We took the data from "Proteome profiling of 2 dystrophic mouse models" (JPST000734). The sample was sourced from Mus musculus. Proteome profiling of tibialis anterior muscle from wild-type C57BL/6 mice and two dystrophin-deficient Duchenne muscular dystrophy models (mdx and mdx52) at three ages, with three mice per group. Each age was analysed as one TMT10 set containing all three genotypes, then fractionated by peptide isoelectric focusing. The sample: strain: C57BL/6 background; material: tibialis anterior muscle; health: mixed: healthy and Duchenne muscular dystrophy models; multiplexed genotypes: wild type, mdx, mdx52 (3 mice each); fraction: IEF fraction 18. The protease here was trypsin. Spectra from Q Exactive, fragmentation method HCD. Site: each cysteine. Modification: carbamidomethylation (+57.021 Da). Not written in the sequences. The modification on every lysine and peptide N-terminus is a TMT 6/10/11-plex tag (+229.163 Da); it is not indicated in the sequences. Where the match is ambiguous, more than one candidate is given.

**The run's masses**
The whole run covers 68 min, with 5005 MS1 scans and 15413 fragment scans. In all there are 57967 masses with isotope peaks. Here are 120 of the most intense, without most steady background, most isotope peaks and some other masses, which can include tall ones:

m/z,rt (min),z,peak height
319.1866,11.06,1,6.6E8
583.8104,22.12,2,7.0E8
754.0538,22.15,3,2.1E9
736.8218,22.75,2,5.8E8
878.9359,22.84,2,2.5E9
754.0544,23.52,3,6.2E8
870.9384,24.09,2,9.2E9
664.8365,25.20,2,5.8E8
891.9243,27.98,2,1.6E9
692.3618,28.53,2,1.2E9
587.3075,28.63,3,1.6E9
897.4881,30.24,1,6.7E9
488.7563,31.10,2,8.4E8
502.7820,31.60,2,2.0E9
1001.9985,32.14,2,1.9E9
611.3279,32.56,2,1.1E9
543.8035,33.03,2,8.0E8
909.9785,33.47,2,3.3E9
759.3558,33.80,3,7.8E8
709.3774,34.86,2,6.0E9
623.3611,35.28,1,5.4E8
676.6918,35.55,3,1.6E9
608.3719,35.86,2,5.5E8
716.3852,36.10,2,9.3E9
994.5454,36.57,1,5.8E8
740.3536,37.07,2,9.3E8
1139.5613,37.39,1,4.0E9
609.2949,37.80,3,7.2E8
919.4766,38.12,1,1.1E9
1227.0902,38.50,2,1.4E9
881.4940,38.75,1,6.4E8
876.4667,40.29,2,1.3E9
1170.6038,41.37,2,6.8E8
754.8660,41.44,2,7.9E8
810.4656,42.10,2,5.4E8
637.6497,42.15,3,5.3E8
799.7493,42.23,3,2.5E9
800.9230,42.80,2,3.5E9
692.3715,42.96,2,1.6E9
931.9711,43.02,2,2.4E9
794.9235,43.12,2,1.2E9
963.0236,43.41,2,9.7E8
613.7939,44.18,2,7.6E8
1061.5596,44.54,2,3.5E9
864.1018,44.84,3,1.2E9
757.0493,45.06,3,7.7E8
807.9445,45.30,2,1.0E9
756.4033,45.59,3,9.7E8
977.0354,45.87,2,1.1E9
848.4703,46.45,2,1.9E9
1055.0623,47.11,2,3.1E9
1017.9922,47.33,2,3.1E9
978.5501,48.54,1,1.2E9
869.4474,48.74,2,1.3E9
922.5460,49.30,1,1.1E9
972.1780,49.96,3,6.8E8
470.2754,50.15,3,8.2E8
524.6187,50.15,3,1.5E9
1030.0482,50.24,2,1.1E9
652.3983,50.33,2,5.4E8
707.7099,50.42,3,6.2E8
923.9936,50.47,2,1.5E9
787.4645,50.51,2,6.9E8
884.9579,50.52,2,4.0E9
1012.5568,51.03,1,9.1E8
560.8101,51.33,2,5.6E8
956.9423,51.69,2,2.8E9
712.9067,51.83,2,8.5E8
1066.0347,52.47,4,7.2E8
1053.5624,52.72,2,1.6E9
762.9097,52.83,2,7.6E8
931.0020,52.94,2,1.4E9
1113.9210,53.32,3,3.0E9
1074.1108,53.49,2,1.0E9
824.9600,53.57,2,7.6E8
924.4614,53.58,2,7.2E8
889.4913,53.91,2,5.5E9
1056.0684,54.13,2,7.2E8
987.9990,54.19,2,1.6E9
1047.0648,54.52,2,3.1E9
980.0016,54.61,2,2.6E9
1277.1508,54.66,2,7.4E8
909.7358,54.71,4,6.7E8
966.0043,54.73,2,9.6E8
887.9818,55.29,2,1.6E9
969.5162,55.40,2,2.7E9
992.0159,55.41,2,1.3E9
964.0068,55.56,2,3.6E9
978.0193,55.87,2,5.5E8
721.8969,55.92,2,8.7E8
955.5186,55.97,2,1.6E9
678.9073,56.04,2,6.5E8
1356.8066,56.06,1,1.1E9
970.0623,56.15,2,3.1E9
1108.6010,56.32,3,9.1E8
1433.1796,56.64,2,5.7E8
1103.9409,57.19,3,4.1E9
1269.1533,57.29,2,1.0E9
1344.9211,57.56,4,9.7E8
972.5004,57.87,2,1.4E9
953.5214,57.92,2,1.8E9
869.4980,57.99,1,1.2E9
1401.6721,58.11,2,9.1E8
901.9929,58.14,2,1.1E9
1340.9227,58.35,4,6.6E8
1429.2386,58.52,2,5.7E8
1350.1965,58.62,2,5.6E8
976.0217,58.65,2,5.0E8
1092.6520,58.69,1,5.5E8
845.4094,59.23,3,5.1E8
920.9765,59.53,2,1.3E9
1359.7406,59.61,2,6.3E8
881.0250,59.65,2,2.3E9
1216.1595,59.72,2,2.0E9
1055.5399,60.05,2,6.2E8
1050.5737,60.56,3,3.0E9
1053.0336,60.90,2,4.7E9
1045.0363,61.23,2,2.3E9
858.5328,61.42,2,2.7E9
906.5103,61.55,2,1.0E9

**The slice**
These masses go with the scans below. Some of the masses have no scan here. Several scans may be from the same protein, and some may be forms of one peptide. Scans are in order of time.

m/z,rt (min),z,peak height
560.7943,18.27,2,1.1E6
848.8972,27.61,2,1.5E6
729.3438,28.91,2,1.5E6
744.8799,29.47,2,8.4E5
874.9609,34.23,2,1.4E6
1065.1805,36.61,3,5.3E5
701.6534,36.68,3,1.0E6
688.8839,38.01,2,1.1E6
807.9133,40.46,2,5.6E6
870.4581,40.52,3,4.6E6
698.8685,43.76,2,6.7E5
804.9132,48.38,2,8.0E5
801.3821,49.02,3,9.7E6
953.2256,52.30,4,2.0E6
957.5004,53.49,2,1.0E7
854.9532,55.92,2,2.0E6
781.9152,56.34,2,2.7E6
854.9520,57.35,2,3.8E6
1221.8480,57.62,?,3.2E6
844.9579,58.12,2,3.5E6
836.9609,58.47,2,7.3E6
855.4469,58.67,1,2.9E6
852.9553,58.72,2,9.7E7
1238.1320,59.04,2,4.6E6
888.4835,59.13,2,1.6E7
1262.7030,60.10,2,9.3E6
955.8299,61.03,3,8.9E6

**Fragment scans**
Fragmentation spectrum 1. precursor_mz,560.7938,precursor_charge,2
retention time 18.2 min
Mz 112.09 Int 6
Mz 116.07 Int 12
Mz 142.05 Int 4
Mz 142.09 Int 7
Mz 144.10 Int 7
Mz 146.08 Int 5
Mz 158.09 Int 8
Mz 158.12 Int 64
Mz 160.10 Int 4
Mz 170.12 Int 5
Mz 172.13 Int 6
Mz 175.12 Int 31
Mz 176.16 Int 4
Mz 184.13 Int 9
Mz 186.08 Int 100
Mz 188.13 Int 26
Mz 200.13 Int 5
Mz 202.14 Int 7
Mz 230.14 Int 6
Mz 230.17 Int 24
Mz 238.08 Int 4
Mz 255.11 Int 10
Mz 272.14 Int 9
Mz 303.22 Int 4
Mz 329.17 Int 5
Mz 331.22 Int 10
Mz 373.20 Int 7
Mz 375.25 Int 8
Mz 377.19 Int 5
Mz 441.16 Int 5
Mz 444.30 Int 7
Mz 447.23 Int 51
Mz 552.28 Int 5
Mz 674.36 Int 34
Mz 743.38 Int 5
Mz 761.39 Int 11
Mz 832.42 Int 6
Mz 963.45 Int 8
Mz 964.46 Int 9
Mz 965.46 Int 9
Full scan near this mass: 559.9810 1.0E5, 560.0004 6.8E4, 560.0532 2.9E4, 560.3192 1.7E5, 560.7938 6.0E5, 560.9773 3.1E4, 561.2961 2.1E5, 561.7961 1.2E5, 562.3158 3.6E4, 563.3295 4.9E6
Fragment ions:
ion	m/z
y(1)+ +R	175.12
y(4)+ +SAN	447.23
b(1)+ +T	331.22
b(2)+ +L	444.30
b(4)+ +DD	674.36
b(5)+ +S	761.39
b(6)+ +A	832.42
y(1)-NH3+	158.09
y(2)-NH3+	272.14
b(5)-H2O+	743.38
a(1)+	303.22
parent-NH3++	552.28
imm. R-NH3	112.09
cleaved tag	230.17
Best match: TLDDSANR
How sure: 0.99

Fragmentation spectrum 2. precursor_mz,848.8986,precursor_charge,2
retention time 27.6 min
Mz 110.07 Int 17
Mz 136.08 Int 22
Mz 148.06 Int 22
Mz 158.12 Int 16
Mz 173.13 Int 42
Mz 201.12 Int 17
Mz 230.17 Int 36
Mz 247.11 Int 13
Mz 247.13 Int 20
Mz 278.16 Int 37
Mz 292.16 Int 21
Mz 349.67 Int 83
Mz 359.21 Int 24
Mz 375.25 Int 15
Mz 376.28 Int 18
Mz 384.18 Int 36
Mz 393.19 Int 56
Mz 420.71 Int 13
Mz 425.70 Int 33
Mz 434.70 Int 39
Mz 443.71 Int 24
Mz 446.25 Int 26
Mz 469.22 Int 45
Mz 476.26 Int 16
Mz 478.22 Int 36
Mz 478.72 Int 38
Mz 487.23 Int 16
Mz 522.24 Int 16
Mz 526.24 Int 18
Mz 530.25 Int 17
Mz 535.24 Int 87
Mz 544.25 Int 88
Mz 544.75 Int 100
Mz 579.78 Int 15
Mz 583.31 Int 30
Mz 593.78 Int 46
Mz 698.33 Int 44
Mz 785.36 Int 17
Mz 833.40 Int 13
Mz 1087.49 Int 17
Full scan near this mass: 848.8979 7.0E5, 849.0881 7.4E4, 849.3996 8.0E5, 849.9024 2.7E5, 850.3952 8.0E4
Fragment ions:
ion	m/z
y(1)+ +E	148.06
y(2)+ +V	247.13
b(1)+ +E	359.21
b(2)+ +S	446.25
b(3)+ +H	583.31
b(4)+ +D	698.33
b(5)+ +S	785.36
b(6)++ +T	443.71
b(7)++ +S	487.23
b(8)+ +N	1087.49
b(8)++	544.25
b(9)++ +V	593.78
b(6)-H2O++	434.70
b(7)-H2O++	478.22
b(8)-H2O++	535.24
internal-TV-CO	173.13
internal-TV	201.12
imm. H	110.07
imm. Y	136.08
cleaved tag	230.17
b(7)-H2O++ 13C	478.72
b(8)++ 13C	544.75
Best match: ESHDSTSNVYTVE
How sure: 0.99

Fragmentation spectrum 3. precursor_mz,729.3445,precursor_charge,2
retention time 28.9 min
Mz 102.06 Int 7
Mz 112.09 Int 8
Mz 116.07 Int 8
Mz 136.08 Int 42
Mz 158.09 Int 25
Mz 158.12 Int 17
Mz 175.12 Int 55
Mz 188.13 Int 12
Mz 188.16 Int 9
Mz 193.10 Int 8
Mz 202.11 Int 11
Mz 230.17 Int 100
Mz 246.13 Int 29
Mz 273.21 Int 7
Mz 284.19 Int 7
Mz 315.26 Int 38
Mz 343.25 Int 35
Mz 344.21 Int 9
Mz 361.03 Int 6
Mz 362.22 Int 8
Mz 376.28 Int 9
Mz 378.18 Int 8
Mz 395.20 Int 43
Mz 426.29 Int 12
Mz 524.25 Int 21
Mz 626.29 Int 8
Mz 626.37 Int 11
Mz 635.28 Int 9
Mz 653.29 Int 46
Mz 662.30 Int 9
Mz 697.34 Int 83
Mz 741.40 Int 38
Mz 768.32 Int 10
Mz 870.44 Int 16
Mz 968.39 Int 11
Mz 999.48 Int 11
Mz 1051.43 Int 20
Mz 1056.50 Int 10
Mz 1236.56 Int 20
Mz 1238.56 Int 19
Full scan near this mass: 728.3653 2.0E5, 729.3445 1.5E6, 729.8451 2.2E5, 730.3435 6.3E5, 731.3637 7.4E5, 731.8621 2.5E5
Fragment ions:
ion	m/z
y(1)+ +R	175.12
y(3)+ +GY	395.20
y(4)+ +E	524.25
y(5)+ +E	653.29
y(6)+ +D	768.32
y(8)+ +AE	968.39
b(1)+ +L	343.25
y(1)-NH3+	158.09
y(3)-NH3+	378.18
y(5)-H2O+	635.28
y(9)-CH4SO+	1051.43
b(2)-CH4SO+	426.29
b(4)-CH4SO+	626.37
b(5)-CH4SO+	741.40
b(6)-CH4SO+	870.44
b(7)-CH4SO+	999.48
b(8)-CH4SO+	1056.50
a(1)+	315.26
parent-CH4SO++	697.34
imm. E	102.06
imm. R-NH3	112.09
imm. Y	136.08
cleaved tag	230.17
Best match: LM[Oxidation]AEDEEGYR
How sure: 0.99

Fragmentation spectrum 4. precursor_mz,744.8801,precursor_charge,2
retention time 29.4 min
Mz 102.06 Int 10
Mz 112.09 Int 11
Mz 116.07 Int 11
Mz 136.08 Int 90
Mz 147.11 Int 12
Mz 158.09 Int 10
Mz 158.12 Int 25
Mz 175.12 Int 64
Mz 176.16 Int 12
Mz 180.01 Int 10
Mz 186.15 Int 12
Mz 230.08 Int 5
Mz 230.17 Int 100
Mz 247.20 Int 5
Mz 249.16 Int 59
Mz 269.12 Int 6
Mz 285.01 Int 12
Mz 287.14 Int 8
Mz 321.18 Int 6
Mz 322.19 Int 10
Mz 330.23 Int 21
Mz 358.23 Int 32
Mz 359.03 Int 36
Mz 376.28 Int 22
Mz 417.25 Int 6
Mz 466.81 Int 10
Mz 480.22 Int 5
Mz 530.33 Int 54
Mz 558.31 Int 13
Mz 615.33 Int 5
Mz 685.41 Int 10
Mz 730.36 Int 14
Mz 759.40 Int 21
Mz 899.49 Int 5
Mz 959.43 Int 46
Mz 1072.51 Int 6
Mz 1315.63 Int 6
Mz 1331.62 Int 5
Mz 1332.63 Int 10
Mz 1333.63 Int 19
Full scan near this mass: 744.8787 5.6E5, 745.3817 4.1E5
Fragment ions:
ion	m/z
y(1)+ +R	175.12
y(3)+ +IE	417.25
y(4)+ +L	530.33
y(6)+ +ND	759.40
b(1)+ +Q	358.23
b(3)+ +E[Methyl]G	558.31
b(4)+ +G	615.33
b(5)+ +D	730.36
b(7)+ +ND	959.43
b(8)+ +L	1072.51
y(1)-NH3+	158.09
y(2)-NH3+	287.14
a(1)+	330.23
internal-GGD	230.08
imm. E	102.06
imm. R-NH3	112.09
cleaved tag	230.17
Best match: QE[Methyl]GGDNDLIER
How sure: 0.90

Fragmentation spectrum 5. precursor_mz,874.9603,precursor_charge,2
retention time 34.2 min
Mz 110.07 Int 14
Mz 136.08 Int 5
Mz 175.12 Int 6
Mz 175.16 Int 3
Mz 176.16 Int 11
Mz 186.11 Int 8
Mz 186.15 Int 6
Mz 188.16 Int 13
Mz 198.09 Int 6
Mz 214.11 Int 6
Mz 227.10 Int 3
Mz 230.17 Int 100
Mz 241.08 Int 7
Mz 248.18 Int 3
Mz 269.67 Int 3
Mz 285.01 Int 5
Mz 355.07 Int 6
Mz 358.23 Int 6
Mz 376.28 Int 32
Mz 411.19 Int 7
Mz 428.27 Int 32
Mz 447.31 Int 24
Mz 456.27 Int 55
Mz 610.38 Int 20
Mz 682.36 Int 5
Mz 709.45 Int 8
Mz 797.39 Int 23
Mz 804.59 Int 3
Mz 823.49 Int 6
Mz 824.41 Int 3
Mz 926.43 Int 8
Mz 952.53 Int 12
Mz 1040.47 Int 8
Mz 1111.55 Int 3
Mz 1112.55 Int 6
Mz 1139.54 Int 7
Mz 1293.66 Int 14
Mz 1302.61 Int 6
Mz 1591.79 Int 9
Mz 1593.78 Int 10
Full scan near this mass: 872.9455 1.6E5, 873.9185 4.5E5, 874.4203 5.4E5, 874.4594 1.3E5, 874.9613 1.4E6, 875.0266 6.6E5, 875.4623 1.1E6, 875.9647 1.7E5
Fragment ions:
ion	m/z
y(1)+ +K	376.28
y(2)+ +A	447.31
y(3)+ +Y	610.38
y(4)+ +V	709.45
y(5)+ +N	823.49
y(6)+ +E	952.53
y(9)+ +PED	1293.66
b(2)+ +PE	456.27
b(4)+ +PE	682.36
b(5)+ +D	797.39
b(6)+ +E	926.43
b(7)+ +N	1040.47
b(8)+ +V	1139.54
b(9)+ +Y	1302.61
a(2)+	428.27
a(8)+	1111.55
internal-EP	227.10
imm. Y	136.08
cleaved tag	230.17
Best match: PEPEDENVYAK
How sure: 0.99

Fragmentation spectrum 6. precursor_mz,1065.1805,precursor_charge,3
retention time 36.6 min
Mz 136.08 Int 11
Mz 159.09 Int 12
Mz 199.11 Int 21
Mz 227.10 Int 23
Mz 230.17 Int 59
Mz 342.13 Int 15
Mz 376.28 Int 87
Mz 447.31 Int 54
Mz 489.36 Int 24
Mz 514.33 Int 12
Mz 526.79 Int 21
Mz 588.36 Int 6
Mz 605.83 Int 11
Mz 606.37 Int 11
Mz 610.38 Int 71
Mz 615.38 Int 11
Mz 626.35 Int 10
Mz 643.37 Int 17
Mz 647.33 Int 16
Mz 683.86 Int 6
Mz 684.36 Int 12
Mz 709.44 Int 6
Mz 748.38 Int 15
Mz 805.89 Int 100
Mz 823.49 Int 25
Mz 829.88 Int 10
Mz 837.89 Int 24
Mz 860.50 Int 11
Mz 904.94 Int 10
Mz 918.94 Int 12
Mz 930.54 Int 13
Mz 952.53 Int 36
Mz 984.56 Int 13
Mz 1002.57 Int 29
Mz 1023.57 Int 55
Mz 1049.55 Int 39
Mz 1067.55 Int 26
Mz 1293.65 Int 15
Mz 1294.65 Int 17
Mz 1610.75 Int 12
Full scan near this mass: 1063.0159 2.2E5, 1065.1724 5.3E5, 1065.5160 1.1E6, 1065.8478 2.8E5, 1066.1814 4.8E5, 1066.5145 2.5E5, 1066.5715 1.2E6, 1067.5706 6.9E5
Relative to scan 5, this peptide measures about 1444.61 Da heavier. Shared peaks include that scan's y(1)+, y(2)+, y(3)+, y(4)+, y(5)+, y(6)+ and y(9)+.
Fragment ions:
ion	m/z
y(1)+ +K	376.28
y(2)+ +A	447.31
y(3)+ +Y	610.38
y(4)+ +V	709.44
y(5)+ +N	823.49
y(6)+ +E	952.53
y(7)+ +D	1067.55
y(9)+ +PE	1293.65
y(9)++	647.33
b(2)+ +QR	514.33
b(3)+ +E	643.37
b(11)++	837.89
y(7)-H2O+	1049.55
b(3)-NH3+	626.35
a(3)+	615.38
internal-PT	199.11
internal-EP	227.10
internal-EDP	342.13
imm. Y	136.08
imm. W	159.09
cleaved tag	230.17
y(9)+ 13C	1294.65
Best match: QREPTM[Oxidation]QWQEDPEPEDENVYAK
How sure: 0.99

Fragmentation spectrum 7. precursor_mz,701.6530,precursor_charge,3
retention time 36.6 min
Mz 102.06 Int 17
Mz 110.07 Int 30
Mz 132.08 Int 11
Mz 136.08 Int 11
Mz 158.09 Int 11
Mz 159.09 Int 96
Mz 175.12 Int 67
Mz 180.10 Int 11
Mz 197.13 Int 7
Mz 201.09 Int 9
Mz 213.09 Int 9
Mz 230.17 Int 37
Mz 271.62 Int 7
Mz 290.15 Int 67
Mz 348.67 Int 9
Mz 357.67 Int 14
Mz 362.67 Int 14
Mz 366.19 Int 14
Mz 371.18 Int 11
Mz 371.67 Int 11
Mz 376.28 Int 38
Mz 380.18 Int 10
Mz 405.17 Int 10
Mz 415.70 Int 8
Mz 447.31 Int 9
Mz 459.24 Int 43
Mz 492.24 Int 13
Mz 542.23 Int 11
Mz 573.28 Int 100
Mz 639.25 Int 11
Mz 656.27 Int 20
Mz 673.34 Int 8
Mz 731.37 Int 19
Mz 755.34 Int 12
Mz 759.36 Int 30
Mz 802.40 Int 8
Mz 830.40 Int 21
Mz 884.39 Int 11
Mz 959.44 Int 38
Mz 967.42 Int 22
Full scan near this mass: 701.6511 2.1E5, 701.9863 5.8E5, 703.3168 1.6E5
Fragment ions:
ion	m/z
y(1)+ +R	175.12
y(2)+ +D	290.15
y(3)+ +D	405.17
y(4)+ +H	542.23
y(4)++	271.62
y(5)+ +N	656.27
y(6)+ +V	755.34
y(7)+ +E	884.39
b(3)+ +GGD	459.24
b(4)+ +N	573.28
b(5)+ +W	759.36
b(6)+ +A	830.40
b(7)+ +E	959.44
y(1)-NH3+	158.09
y(5)-NH3+	639.25
y(8)-CH4SO+	967.42
a(5)+	731.37
a(6)+	802.40
internal-AE	201.09
imm. E	102.06
imm. H	110.07
imm. W	159.09
cleaved tag	230.17
Best match: GGDNWAELM[Oxidation]EVNHDDR
How sure: 0.99

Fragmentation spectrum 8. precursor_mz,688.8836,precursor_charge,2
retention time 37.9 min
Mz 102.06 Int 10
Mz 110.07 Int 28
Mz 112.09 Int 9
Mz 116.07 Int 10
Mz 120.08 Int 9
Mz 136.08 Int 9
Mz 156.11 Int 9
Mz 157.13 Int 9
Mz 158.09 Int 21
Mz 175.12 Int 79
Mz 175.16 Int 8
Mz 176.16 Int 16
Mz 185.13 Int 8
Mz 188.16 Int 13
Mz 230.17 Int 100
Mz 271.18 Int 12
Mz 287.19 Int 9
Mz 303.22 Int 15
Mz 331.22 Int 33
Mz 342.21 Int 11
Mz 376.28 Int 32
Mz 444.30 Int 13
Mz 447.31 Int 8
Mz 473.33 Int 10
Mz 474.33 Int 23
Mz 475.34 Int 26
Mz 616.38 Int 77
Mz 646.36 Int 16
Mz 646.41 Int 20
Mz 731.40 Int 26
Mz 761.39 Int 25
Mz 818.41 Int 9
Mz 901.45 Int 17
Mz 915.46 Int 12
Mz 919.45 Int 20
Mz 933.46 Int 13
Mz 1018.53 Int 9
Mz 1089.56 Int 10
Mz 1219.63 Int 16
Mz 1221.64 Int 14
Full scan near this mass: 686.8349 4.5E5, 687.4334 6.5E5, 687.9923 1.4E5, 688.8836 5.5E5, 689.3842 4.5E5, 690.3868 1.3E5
Fragment ions:
ion	m/z
y(1)+ +R	175.12
y(6)+	616.38
y(7)+ +D	731.40
y(9)+ +SD	933.46
b(1)+ +T	331.22
b(2)+ +L	444.30
b(4)+ +SD	646.36
b(5)+ +D	761.39
b(6)+ +G	818.41
b(7)+ +T	919.45
b(8)+ +V	1018.53
b(9)+ +A	1089.56
y(1)-NH3+	158.09
y(2)-NH3+	271.18
y(3)-NH3+	342.21
y(9)-H2O+	915.46
b(7)-H2O+	901.45
a(1)+	303.22
internal-AL-CO	157.13
internal-AL	185.13
imm. R-NH3	112.09
cleaved tag	230.17
Best match: TLSDDGTVALR
How sure: 0.99

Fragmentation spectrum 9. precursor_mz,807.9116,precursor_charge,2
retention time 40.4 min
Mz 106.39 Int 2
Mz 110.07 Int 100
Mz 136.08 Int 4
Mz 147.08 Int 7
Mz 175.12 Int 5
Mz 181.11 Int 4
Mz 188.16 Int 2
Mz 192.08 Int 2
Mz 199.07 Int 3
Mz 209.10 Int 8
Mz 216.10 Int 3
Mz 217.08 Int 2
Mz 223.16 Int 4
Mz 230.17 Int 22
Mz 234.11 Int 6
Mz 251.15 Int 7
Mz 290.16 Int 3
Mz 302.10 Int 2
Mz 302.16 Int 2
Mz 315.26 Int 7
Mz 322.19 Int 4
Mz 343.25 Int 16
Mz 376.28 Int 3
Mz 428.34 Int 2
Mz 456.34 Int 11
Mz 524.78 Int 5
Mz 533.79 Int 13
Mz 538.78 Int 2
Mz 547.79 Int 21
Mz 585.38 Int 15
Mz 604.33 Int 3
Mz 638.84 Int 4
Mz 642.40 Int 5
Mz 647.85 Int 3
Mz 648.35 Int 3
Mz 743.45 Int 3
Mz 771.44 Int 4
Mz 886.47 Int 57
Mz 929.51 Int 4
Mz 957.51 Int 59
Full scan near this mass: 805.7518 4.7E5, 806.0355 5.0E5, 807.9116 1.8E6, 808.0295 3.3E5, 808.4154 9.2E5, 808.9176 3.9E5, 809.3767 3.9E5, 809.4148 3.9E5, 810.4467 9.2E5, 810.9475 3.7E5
Fragment ions:
ion	m/z
y(1)+ +Q	147.08
y(2)+ +S	234.11
b(1)+ +L	343.25
b(2)+ +L	456.34
b(3)+ +E	585.38
b(4)+ +G	642.40
b(5)+ +E	771.44
b(6)+ +D	886.47
b(7)+ +A	957.51
b(8)++ +H	547.79
b(9)++ +L	604.33
b(10)++ +S	647.85
y(2)-H2O+	216.10
y(2)-NH3+	217.08
b(8)-H2O++	538.78
b(10)-H2O++	638.84
a(1)+	315.26
a(2)+	428.34
a(5)+	743.45
a(7)+	929.51
internal-AH-CO	181.11
internal-AH	209.10
internal-HL-CO	223.16
internal-HL	251.15
internal-GED	302.10
internal-AHL	322.19
imm. H	110.07
cleaved tag	230.17
b(10)++ 13C	648.35
Best match: LLEGEDAHLSSSQ
How sure: 0.99

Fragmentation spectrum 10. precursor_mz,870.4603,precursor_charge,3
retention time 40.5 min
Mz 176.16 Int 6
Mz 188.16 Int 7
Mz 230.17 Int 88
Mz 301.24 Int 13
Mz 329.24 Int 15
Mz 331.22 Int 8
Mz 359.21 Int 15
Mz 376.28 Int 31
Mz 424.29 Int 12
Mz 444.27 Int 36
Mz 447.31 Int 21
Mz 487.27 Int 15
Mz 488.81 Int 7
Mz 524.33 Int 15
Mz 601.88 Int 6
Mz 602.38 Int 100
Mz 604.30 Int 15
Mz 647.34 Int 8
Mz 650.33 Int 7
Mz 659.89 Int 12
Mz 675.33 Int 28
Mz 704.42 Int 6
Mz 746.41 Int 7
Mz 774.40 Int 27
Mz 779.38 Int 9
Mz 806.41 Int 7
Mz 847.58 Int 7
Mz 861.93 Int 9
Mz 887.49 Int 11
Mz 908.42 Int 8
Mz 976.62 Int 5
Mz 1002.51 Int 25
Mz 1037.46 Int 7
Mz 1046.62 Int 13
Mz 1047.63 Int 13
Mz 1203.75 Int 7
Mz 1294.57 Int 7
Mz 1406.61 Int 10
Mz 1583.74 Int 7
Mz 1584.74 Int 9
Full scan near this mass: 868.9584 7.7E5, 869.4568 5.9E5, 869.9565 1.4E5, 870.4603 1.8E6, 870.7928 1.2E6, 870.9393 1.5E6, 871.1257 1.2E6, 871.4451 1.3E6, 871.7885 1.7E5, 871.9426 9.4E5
Fragment ions:
ion	m/z
y(1)+ +K	376.28
y(3)+ +NK	847.58
y(3)++	424.29
y(4)+ +E	976.62
y(4)++	488.81
y(5)++ +A	524.33
y(7)+ +GV	1203.75
y(7)++	602.38
y(8)++ +D	659.89
y(11)++ +DCE	861.93
b(1)+ +V	329.24
b(2)+ +D	444.27
b(3)+ +C	604.30
b(4)+ +A	675.33
b(5)+ +V	774.40
b(6)+ +L	887.49
b(7)+ +D	1002.51
b(10)+ +CED	1406.61
a(1)+	301.24
a(4)+	647.34
a(5)+	746.41
cleaved tag	230.17
Best match: VDCAVLDCEDGVAENKK
How sure: 0.99
Probably co-isolated: EQYEEEQEAK (2+, m/z 870.94): y(2)+ 447.31, b(2)+ 487.27, b(3)+ 650.33, y(4)+ 704.42, b(4)+ 779.38, b(5)+ 908.42, b(6)+ 1037.46, b(8)+ 1294.57

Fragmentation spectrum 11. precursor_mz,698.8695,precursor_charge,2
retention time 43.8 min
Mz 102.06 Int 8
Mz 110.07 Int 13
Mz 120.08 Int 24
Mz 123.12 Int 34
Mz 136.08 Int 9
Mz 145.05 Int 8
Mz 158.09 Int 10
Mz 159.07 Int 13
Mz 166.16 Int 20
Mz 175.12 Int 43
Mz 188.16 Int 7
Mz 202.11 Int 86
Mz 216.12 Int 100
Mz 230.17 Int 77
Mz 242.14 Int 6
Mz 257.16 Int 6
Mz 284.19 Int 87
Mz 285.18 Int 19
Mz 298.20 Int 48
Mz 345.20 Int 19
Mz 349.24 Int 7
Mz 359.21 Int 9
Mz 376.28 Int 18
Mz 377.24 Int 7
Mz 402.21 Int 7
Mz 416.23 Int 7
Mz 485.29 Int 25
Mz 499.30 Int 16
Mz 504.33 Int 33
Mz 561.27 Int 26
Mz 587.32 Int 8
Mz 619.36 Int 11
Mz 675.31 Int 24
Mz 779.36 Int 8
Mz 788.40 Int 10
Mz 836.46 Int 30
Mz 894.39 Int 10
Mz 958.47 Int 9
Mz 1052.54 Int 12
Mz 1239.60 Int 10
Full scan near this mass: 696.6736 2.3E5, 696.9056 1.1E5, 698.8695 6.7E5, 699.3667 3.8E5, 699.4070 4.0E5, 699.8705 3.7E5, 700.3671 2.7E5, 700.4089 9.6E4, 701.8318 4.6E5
Fragment ions:
ion	m/z
y(1)+ +R	175.12
y(8)+	836.46
y(10)+ +TD	1052.54
b(1)+ +D	345.20
b(3)+ +TD	561.27
b(5)+ +GG	675.31
b(6)+ +I	788.40
y(1)-NH3+	158.09
y(2)-NH3+	257.16
b(8)-H2O+	958.47
imm. F	120.08
cleaved tag	230.17
Best match: DTDGGITSFVR
How sure: 0.99

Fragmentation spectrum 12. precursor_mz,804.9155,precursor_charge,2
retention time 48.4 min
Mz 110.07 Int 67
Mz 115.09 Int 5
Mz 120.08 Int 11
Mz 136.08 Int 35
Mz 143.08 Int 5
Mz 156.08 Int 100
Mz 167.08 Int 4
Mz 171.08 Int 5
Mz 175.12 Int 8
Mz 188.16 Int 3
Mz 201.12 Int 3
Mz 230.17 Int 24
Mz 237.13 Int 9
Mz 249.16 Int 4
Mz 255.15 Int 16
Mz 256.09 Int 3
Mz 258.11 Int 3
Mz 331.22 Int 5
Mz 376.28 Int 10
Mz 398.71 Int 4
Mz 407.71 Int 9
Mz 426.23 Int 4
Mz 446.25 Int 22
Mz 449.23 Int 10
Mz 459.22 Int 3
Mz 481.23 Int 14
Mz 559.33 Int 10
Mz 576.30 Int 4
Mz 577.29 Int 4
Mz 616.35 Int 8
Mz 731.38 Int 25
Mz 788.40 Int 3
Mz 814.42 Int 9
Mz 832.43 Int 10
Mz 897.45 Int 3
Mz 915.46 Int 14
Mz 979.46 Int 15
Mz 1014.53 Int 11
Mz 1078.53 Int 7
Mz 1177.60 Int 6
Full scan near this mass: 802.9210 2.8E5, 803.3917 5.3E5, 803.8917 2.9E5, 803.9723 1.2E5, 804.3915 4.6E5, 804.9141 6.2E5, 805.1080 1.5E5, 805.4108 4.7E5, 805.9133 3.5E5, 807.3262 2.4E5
Fragment ions:
ion	m/z
y(1)+ +H	156.08
y(2)+ +V	255.15
b(1)+ +T	331.22
b(2)+ +D	446.25
b(3)+ +I	559.33
b(4)+ +G	616.35
b(5)+ +D	731.38
b(6)+ +T	832.43
b(7)+ +M[Oxidation]	979.46
b(8)+ +V	1078.53
y(2)-H2O+	237.13
b(6)-H2O+	814.42
b(7)-CH4SO+	915.46
b(8)-CH4SO+	1014.53
b(9)-CH4SO+	1177.60
imm. H	110.07
imm. Y	136.08
cleaved tag	230.17
Best match: TDIGDTM[Oxidation]VYLVH
How sure: 0.99

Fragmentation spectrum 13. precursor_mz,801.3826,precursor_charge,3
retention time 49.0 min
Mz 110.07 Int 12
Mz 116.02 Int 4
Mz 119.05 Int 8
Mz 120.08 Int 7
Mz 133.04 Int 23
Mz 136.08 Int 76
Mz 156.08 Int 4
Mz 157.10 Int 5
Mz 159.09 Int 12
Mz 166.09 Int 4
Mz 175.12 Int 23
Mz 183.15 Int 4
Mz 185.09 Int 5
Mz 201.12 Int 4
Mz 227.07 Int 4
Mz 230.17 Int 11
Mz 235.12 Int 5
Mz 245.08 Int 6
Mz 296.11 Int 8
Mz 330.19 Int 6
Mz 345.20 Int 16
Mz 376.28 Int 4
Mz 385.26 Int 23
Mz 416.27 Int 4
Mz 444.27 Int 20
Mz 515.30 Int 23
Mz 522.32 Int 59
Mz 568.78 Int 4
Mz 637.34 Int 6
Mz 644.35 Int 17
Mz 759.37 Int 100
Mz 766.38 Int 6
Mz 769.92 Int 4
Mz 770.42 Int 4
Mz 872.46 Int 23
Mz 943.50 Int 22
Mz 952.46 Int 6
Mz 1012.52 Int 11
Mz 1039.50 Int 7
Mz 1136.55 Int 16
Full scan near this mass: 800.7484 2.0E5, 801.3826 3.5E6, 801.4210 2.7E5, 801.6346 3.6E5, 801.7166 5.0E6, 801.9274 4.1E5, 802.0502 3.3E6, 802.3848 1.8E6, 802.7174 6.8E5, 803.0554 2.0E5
Fragment ions:
ion	m/z
y(1)+ +R	175.12
y(3)+ +PL	385.26
y(4)+ +H	522.32
y(5)+ +D	637.34
y(6)+ +E	766.38
y(7)+ +W	952.46
y(8)+ +S	1039.50
y(9)+ +P	1136.55
y(9)++	568.78
b(1)+ +D	345.20
b(2)+ +V	444.27
b(3)+ +A	515.30
b(4)+ +E	644.35
b(5)+ +D	759.37
b(6)+ +L	872.46
b(7)+ +A	943.50
a(2)+	416.27
internal-PS-CO	157.10
internal-PS	185.09
internal-ED-H2O	227.07
internal-HP	235.12
internal-ED	245.08
imm. H	110.07
imm. C(cam)	133.04
imm. Y	136.08
imm. W	159.09
cleaved tag	230.17
Best match: DVAEDLACYPSWEDHPLR
How sure: 0.99

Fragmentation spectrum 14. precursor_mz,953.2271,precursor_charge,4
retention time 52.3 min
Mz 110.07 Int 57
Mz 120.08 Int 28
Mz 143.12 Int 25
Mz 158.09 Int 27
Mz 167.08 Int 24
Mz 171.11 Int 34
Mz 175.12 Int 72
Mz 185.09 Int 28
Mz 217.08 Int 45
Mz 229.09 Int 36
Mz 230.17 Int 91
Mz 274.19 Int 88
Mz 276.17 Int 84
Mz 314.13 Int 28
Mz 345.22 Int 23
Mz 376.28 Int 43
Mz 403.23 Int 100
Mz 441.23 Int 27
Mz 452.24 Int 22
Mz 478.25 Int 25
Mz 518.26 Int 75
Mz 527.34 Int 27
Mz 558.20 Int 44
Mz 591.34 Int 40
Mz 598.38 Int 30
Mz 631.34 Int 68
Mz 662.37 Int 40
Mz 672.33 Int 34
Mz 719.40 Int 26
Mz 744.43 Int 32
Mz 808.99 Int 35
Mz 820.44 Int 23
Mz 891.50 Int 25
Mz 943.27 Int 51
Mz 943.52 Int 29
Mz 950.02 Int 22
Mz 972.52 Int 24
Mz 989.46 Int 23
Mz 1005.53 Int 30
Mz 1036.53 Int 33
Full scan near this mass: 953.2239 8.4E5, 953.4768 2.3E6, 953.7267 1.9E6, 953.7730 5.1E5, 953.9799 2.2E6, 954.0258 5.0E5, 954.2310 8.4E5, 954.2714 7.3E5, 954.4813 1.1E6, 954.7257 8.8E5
Fragment ions:
ion	m/z
y(1)+ +R	175.12
y(2)+ +V	274.19
y(3)+ +E	403.23
y(4)+ +N[Deamidated]	518.26
y(5)+ +L	631.34
y(6)+ +I	744.43
y(7)+ +F	891.50
y(8)+ +N	1005.53
b(2)+ +M[Oxidation]T	478.25
b(3)+ +I	591.34
b(4)+ +A	662.37
b(5)+ +G	719.40
b(6)+ +T	820.44
b(8)+ +TD	1036.53
y(1)-NH3+	158.09
b(3)-CH4SO+	527.34
b(4)-CH4SO+	598.38
b(8)-CH4SO+	972.52
internal-PS-H2O	167.08
internal-PS	185.09
internal-TD	217.08
internal-DTP	314.13
internal-PSEED	558.20
imm. H	110.07
imm. F	120.08
cleaved tag	230.17
Best match: M[Oxidation]TIAGTTDTPTDVTHHPIPSEEDINFILN[Deamidated]EVR
How sure: 0.90

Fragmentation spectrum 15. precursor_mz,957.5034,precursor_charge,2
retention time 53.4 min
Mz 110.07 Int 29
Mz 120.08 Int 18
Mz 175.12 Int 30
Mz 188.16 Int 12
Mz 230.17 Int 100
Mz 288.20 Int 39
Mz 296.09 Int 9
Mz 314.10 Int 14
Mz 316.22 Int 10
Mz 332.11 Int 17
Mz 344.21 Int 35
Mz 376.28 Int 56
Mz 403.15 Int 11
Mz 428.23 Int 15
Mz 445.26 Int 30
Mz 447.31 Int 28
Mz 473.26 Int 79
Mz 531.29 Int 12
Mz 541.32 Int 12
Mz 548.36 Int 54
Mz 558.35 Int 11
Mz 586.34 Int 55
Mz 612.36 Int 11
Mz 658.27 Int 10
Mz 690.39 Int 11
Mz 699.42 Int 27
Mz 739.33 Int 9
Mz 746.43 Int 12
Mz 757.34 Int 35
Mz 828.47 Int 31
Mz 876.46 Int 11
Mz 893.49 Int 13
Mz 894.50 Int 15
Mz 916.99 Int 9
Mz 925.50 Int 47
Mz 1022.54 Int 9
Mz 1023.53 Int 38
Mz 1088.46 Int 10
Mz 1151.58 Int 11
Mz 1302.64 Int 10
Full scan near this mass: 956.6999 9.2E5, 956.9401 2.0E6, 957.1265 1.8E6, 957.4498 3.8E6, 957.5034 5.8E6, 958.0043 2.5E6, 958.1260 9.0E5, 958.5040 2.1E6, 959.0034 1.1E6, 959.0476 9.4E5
Fragment ions:
ion	m/z
y(1)+ +K	376.28
y(2)+ +A	447.31
y(3)+ +T	548.36
b(1)+ +N	344.21
b(2)+ +E	473.26
b(3)+ +L	586.34
b(4)+ +L	699.42
b(5)+ +E	828.47
y(5)-CH4SO+	746.43
y(6)-CH4SO+	893.49
y(7)-CH4SO+	1022.54
y(8)-CH4SO+	1151.58
b(9)-CH4SO+	1302.64
a(1)+	316.22
a(2)+	445.26
a(3)+	558.35
parent-CH4SO++	925.50
imm. F	120.08
cleaved tag	230.17
Best match: NELLEEFM[Oxidation]DTAK
How sure: 0.99

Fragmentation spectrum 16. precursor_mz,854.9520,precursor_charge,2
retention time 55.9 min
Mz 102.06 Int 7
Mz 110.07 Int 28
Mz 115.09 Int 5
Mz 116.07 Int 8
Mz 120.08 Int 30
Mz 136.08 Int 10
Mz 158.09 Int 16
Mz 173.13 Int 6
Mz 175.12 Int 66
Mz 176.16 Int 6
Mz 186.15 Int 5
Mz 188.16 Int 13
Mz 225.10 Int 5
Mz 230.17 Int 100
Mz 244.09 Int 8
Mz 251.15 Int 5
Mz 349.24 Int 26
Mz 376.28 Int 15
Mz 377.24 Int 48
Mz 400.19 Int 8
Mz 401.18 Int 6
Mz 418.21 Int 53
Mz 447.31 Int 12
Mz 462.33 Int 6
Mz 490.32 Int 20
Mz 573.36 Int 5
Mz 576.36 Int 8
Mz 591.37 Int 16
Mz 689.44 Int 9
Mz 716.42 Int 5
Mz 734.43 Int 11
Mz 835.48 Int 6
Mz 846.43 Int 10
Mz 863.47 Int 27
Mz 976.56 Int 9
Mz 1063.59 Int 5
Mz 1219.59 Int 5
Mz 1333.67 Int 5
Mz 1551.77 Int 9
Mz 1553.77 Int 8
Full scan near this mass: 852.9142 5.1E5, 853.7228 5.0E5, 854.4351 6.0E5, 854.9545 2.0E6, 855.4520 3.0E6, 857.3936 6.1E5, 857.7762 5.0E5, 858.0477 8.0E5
Fragment ions:
ion	m/z
y(1)+ +R	175.12
y(3)+ +QD	418.21
y(7)+	846.43
y(10)+ +TE[Methyl]E	1219.59
b(1)+ +F	377.24
b(2)+ +L	490.32
b(3)+ +T	591.37
b(4)+ +E[Methyl]	734.43
b(5)+ +E	863.47
b(6)+ +L	976.56
b(7)+ +S	1063.59
y(1)-NH3+	158.09
y(3)-H2O+	400.19
y(3)-NH3+	401.18
b(3)-H2O+	573.36
b(4)-H2O+	716.42
a(1)+	349.24
a(2)+	462.33
a(5)+	835.48
internal-DQ	244.09
imm. E	102.06
imm. F	120.08
cleaved tag	230.17
Best match: FLTE[Methyl]ELSLDQDR
How sure: 0.90

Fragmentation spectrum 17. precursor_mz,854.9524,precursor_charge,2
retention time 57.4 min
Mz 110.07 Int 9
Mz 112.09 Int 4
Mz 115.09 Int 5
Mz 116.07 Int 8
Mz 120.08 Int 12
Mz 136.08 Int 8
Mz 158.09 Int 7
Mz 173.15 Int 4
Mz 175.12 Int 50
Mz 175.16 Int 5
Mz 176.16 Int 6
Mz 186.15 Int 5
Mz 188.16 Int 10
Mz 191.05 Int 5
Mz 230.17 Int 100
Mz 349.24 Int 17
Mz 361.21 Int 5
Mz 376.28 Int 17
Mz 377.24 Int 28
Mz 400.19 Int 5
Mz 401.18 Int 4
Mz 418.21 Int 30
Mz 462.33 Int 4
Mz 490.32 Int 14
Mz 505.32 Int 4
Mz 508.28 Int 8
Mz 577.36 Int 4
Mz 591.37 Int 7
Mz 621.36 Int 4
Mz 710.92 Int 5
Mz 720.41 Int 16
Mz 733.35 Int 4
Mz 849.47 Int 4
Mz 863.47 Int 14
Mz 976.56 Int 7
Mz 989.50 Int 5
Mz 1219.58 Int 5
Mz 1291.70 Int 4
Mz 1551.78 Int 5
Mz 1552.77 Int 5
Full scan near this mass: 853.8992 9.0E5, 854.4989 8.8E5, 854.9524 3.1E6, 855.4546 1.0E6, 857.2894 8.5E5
Same precursor as scan 16. A modification may sit on another residue here, which would move the fragments between the two sites. The peaks in common include that scan's b(1)+, b(2)+, b(3)+, b(5)+, b(6)+, y(1)+, y(3)+ and y(10)+.
Fragment ions:
ion	m/z
y(1)+ +R	175.12
y(3)+ +QD	418.21
y(6)+ +SLD	733.35
y(8)+ +E[Methyl]L	989.50
y(10)+ +TE	1219.58
b(1)+ +F	377.24
b(2)+ +L	490.32
b(3)+ +T	591.37
b(4)+ +E	720.41
b(5)+ +E[Methyl]	863.47
b(6)+ +L	976.56
b(9)+ +SLD	1291.70
y(1)-NH3+	158.09
y(3)-H2O+	400.19
y(3)-NH3+	401.18
a(1)+	349.24
a(2)+	462.33
imm. R-NH3	112.09
imm. F	120.08
cleaved tag	230.17
Best match: FLTEE[Methyl]LSLDQDR
How sure: 0.90

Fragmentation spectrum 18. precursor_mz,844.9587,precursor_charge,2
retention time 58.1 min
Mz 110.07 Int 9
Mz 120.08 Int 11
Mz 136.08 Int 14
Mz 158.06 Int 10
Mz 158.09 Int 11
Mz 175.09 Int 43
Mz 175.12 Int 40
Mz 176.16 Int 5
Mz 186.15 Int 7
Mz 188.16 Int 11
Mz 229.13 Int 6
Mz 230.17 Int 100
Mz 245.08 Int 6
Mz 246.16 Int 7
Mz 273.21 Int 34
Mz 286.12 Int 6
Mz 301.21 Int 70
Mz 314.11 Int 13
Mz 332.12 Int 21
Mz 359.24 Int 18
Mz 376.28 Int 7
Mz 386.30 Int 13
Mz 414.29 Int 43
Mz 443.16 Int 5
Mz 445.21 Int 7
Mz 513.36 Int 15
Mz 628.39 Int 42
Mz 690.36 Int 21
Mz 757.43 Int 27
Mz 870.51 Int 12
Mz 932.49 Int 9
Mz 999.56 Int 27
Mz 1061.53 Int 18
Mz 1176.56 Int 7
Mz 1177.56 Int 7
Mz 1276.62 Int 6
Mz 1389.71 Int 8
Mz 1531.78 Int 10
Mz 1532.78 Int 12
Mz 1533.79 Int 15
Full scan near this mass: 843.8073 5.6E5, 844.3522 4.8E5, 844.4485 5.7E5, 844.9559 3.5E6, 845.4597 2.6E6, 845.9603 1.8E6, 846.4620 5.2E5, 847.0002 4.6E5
Fragment ions:
ion	m/z
y(1)+ +R	175.12
y(2)+ +A	246.16
y(3)+ +I	359.24
y(5)+ +W[Oxidation]E	690.36
y(7)+ +LE	932.49
y(8)+ +E	1061.53
y(9)+ +D	1176.56
b(1)+ +A	301.21
b(2)+ +L	414.29
b(3)+ +V	513.36
b(4)+ +D	628.39
b(5)+ +E	757.43
b(6)+ +L	870.51
b(7)+ +E	999.56
y(1)-NH3+	158.09
y(2)-NH3+	229.13
a(1)+	273.21
a(2)+	386.30
internal-DE	245.08
internal-EW[Oxidation]-H2O	314.11
internal-EW[Oxidation]	332.12
internal-LEW[Oxidation]	445.21
cleaved tag	230.17
y(9)+ 13C	1177.56
Best match: ALVDELEW[Oxidation]EIAR
How sure: 0.75

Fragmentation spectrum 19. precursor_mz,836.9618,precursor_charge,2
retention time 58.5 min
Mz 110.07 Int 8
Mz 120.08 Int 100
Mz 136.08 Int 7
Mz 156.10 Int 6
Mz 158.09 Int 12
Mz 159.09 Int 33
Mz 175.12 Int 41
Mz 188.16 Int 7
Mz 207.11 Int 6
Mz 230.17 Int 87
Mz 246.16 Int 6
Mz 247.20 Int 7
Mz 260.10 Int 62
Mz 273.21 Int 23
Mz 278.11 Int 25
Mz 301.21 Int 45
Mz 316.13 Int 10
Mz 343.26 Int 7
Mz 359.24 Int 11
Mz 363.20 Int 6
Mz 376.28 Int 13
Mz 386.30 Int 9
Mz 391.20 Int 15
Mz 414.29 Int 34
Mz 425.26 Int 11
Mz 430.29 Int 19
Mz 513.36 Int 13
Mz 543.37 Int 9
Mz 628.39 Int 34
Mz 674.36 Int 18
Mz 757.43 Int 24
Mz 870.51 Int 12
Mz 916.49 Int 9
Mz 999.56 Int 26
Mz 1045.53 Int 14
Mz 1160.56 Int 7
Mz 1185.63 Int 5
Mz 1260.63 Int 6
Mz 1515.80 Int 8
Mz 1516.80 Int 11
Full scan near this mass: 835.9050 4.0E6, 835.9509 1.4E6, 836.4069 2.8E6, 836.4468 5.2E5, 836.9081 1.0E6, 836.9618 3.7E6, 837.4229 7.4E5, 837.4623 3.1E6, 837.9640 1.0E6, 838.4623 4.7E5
Fragment ions:
ion	m/z
y(1)+ +R	175.12
y(2)+ +A	246.16
y(3)+ +I	359.24
y(5)+ +WE	674.36
y(7)+ +LE	916.49
y(8)+ +E	1045.53
y(9)+ +D	1160.56
b(1)+ +A	301.21
b(2)+ +L	414.29
b(3)+ +V	513.36
b(4)+ +D	628.39
b(5)+ +E	757.43
b(6)+ +L	870.51
b(7)+ +E	999.56
y(1)-NH3+	158.09
a(1)+	273.21
a(2)+	386.30
internal-EW	316.13
imm. W	159.09
cleaved tag	230.17
Best match: ALVDELEWEIAR
How sure: 0.99

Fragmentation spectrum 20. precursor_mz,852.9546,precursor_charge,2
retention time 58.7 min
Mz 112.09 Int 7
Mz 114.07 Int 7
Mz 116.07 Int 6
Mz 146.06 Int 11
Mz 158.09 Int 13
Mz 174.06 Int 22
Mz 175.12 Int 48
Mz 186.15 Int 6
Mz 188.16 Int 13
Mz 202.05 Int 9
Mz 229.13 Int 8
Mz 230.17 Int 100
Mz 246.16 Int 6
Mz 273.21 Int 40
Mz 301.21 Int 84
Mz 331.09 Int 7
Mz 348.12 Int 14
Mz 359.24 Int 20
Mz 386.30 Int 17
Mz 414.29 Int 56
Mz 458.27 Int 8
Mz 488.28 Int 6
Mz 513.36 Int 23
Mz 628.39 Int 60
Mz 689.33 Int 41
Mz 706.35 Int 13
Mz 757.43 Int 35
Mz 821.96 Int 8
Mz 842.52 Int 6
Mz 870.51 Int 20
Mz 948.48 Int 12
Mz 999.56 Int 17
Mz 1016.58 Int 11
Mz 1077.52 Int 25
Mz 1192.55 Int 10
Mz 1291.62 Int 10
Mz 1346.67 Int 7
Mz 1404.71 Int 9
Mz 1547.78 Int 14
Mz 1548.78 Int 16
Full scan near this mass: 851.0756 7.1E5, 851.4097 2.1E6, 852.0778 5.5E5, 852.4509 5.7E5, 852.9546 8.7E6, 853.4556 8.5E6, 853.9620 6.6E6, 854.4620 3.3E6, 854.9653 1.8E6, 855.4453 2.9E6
Compared with scan 19, this peptide measures about 31.99 Da heavier. Recurring here: that scan's b(3)+, b(4)+, b(5)+, b(6)+, b(7)+, y(1)+, y(2)+ and y(3)+. Moved by the same mass: that scan's y(5)+ to 706.35, y(7)+ to 948.48, y(8)+ to 1077.52, y(9)+ to 1192.55.
Fragment ions:
ion	m/z
y(1)+ +R	175.12
y(2)+ +A	246.16
y(3)+ +I	359.24
y(4)+ +E	488.28
y(5)+ +W[Dioxidation]	706.35
y(7)+ +LE	948.48
y(8)+ +E	1077.52
y(9)+ +D	1192.55
y(10)+ +V	1291.62
y(11)+ +L	1404.71
b(1)+ +A	301.21
b(2)+ +L	414.29
b(3)+ +V	513.36
b(4)+ +D	628.39
b(5)+ +E	757.43
b(6)+ +L	870.51
b(7)+ +E	999.56
b(9)+ +W[Dioxidation]E	1346.67
y(1)-NH3+	158.09
y(2)-NH3+	229.13
y(5)-NH3+	689.33
a(1)+	273.21
a(2)+	386.30
a(6)+	842.52
internal-EW[Dioxidation]	348.12
imm. R-NH3	112.09
cleaved tag	230.17
Best match: ALVDELEW[Dioxidation]EIAR
How sure: 0.90

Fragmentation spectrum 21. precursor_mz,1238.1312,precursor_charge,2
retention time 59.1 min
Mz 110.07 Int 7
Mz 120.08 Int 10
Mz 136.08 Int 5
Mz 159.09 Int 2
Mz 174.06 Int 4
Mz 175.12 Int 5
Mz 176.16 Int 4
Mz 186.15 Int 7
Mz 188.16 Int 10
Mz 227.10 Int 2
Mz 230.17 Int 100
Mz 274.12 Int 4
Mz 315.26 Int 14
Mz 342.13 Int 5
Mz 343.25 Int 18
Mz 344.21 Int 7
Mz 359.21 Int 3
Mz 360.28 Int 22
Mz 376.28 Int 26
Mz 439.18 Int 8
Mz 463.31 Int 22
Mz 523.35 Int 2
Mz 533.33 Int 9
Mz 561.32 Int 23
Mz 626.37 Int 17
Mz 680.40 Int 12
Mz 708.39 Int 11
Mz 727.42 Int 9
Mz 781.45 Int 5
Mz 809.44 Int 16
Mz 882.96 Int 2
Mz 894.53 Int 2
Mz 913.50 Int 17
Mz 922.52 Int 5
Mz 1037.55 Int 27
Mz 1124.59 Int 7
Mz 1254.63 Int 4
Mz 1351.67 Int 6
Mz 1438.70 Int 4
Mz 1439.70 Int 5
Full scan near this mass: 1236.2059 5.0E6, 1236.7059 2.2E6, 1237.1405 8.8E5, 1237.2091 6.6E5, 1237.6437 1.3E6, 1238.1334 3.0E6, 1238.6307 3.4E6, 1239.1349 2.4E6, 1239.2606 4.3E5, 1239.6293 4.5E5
Fragment ions:
ion	m/z
y(1)+ +K	376.28
y(2)+ +S	463.31
y(3)+ +Y	626.37
y(4)+ +T	727.42
y(5)+ +W	913.50
y(8)+ +PED	1254.63
y(9)+ +P	1351.67
y(10)+ +S	1438.70
b(1)+ +L	343.25
b(2)+ +W[Dioxidation]	561.32
b(3)+ +F	708.39
b(4)+ +T	809.44
b(5)+ +L	922.52
b(6)+ +D	1037.55
b(7)+ +S	1124.59
a(1)+	315.26
a(2)+	533.33
a(3)+	680.40
a(4)+	781.45
a(5)+	894.53
internal-PE	227.10
internal-PED	342.13
internal-PPED	439.18
imm. F	120.08
imm. Y	136.08
imm. W	159.09
cleaved tag	230.17
y(10)+ 13C	1439.70
Best match: LW[Dioxidation]FTLDSPPEDWTYSK
How sure: 0.90

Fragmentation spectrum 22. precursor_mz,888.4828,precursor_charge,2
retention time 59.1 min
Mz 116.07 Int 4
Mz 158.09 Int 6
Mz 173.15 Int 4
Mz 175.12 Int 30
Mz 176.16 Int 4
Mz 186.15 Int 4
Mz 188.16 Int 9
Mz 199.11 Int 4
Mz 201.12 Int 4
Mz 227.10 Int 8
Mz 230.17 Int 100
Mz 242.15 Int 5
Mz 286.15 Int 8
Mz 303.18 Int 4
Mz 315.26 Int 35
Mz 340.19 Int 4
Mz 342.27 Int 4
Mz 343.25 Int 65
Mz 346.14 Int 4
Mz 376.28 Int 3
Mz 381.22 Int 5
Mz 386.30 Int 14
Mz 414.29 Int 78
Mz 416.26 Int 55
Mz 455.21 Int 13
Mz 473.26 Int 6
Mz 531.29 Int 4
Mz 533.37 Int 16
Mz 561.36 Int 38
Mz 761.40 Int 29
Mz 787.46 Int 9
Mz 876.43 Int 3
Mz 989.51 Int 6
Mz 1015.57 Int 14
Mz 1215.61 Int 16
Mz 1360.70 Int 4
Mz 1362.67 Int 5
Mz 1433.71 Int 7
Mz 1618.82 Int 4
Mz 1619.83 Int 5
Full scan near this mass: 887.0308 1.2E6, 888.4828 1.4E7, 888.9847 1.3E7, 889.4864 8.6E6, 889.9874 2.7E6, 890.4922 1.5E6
Fragment ions:
ion	m/z
y(1)+ +R	175.12
y(2)+ +Q	303.18
y(3)+ +L	416.26
y(4)+ +D	531.29
y(6)+ +MV	761.40
y(7)+ +D	876.43
y(8)+ +L	989.51
y(10)+ +PE	1215.61
y(11)+ +F	1362.67
y(12)+ +A	1433.71
b(1)+ +L	343.25
b(2)+ +A	414.29
b(3)+ +F	561.36
b(5)+ +PE	787.46
b(7)+ +LD	1015.57
b(10)+ +MVD	1360.70
y(1)-NH3+	158.09
y(2)-NH3+	286.15
a(1)+	315.26
a(2)+	386.30
a(3)+	533.37
internal-PE-CO	199.11
internal-PE	227.10
internal-LQ	242.15
internal-PEL	340.19
internal-DMV	346.14
internal-PELD	455.21
cleaved tag	230.17
Best match: LAFPELDMVDLQR
How sure: 0.99

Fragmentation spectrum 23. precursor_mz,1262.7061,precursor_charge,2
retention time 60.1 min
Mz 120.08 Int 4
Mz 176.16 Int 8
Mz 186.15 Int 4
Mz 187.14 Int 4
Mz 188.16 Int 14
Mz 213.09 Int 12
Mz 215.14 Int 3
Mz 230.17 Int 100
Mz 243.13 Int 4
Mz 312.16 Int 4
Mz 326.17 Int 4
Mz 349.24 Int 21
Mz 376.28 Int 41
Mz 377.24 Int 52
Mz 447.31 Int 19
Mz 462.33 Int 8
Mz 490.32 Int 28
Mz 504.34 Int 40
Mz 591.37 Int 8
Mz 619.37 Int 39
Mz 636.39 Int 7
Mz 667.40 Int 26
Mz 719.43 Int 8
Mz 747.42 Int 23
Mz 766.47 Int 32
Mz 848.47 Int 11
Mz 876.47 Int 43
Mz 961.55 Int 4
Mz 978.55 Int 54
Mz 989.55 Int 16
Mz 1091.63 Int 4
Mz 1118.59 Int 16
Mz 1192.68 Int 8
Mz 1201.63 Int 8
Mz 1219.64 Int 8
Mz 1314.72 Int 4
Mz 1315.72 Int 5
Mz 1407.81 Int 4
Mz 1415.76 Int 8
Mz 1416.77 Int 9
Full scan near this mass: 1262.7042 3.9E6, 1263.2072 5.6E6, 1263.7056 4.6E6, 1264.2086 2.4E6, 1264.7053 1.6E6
Fragment ions:
ion	m/z
y(1)+ +K	376.28
y(2)+ +A	447.31
y(3)+ +G	504.34
y(4)+ +Y	667.40
y(5)+ +V	766.47
y(7)+ +PD	978.55
y(8)+ +I	1091.63
y(9)+ +T	1192.68
b(1)+ +F	377.24
b(2)+ +L	490.32
b(3)+ +E	619.37
b(4)+ +Q	747.42
b(5)+ +E	876.47
b(6)+ +L	989.55
b(7)+ +E	1118.59
b(8)+ +T	1219.64
b(8)-H2O+	1201.63
b(9)-H2O+	1314.72
b(10)-H2O+	1415.76
a(1)+	349.24
a(2)+	462.33
a(3)+	591.37
a(4)+	719.43
a(5)+	848.47
internal-TI-CO	187.14
internal-PD	213.09
internal-TI	215.14
internal-LE	243.13
internal-PDV	312.16
internal-IPD	326.17
imm. F	120.08
cleaved tag	230.17
b(9)-H2O+ 13C	1315.72
b(10)-H2O+ 13C	1416.77
Best match: FLEQELETITIPDVYGAK
How sure: 0.99

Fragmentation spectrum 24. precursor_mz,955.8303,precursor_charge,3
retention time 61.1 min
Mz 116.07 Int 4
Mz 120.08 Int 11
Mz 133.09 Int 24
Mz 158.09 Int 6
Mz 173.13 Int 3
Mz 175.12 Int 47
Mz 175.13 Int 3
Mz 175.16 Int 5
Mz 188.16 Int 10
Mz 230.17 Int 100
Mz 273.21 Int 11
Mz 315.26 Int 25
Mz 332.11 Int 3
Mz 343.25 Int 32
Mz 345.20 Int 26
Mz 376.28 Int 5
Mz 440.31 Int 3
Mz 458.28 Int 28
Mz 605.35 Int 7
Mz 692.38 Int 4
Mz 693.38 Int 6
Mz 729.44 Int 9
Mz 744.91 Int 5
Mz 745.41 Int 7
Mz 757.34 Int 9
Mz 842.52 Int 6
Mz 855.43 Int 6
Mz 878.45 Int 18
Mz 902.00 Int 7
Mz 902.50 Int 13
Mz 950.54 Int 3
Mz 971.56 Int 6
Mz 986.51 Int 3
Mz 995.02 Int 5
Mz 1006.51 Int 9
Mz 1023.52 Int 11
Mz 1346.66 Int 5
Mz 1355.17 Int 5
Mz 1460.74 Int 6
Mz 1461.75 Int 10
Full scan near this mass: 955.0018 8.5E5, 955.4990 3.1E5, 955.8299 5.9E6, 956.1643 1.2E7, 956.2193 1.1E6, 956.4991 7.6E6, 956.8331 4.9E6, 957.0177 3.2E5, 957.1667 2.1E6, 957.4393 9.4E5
Fragment ions:
ion	m/z
y(1)+ +R	175.12
y(7)+	855.43
y(10)++ +FKE	744.91
b(1)+ +I	343.25
b(2)+ +D	458.28
b(3)+ +F	605.35
b(4)+ +S	692.38
b(6)+ +AD	878.45
b(7)+ +Q	1006.51
y(1)-NH3+	158.09
b(5)-H2O+	745.41
a(1)+	315.26
imm. F	120.08
cleaved tag	230.17
Best match: IDFSADQIEEFKEAFSLFDR
How sure: 0.90

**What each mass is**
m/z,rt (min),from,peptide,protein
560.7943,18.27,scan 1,TLDDSANR,Adsl
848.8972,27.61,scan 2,ESHDSTSNVYTVE,Mybpc2
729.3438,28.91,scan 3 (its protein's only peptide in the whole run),LM[Oxidation]AEDEEGYR,Smarca2 (or a close relative) (rests on one peptide)
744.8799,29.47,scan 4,QE[Methyl]GGDNDLIER,Adsl
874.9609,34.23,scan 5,PEPEDENVYAK,Ndufb11
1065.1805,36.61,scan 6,QREPTM[Oxidation]QWQEDPEPEDENVYAK,Ndufb11
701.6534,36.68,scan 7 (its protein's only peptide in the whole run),GGDNWAELM[Oxidation]EVNHDDR,Ankrd13a (rests on one peptide)
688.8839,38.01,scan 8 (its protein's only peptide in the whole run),TLSDDGTVALR,Prep (rests on one peptide)
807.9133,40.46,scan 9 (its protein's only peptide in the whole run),LLEGEDAHLSSSQ,"KRT14 of Homo sapiens (or a close relative), a contaminant (rests on one peptide)"
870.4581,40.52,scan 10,VDCAVLDCEDGVAENKK,Clybl
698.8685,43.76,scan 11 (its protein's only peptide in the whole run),DTDGGITSFVR,Apaf1 (rests on one peptide)
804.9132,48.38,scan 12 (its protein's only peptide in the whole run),TDIGDTM[Oxidation]VYLVH,Lars1 (rests on one peptide)
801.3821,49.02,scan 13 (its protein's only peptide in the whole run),DVAEDLACYPSWEDHPLR,Tcaf2 (rests on one peptide)
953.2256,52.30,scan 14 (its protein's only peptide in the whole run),M[Oxidation]TIAGTTDTPTDVTHHPIPSEEDINFILN[Deamidated]EVR,Gpd2 (rests on one peptide)
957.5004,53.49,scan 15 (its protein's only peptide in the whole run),NELLEEFM[Oxidation]DTAK,Ptcd3 (rests on one peptide)
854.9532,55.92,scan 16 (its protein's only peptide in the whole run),FLTE[Methyl]ELSLDQDR,Ddt (rests on one peptide)
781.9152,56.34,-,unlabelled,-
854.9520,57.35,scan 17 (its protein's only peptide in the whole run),FLTEE[Methyl]LSLDQDR,Ddt (rests on one peptide)
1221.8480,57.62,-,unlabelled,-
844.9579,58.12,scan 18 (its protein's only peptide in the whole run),ALVDELEW[Oxidation]EIAR (uncertain),"Cnpy2, if the peptide is right (rests on one peptide)"
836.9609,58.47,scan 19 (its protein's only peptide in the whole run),ALVDELEWEIAR,Cnpy2 (rests on one peptide)
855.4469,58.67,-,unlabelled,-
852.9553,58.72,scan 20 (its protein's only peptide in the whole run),ALVDELEW[Dioxidation]EIAR,Cnpy2 (rests on one peptide)
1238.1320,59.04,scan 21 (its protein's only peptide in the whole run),LW[Dioxidation]FTLDSPPEDWTYSK,Cyb5r1 (rests on one peptide)
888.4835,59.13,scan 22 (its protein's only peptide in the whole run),LAFPELDMVDLQR,Hdhd5 (rests on one peptide)
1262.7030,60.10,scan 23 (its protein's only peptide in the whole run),FLEQELETITIPDVYGAK,Pltp (rests on one peptide)
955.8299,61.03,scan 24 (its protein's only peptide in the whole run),IDFSADQIEEFKEAFSLFDR,Myl4 (rests on one peptide)

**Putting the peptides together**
- Scans 1 and 4: 2 peptides of Adenylosuccinate lyase (Adsl, P54822). These scans cover residues 330-337 and 416-426 of its 484 residues.
- Scans 5 and 6: 2 peptides of NADH dehydrogenase [ubiquinone] 1 beta subcomplex subunit 11, mitochondrial (Ndufb11, O09111). These scans cover residues 46-67 of its 151 residues.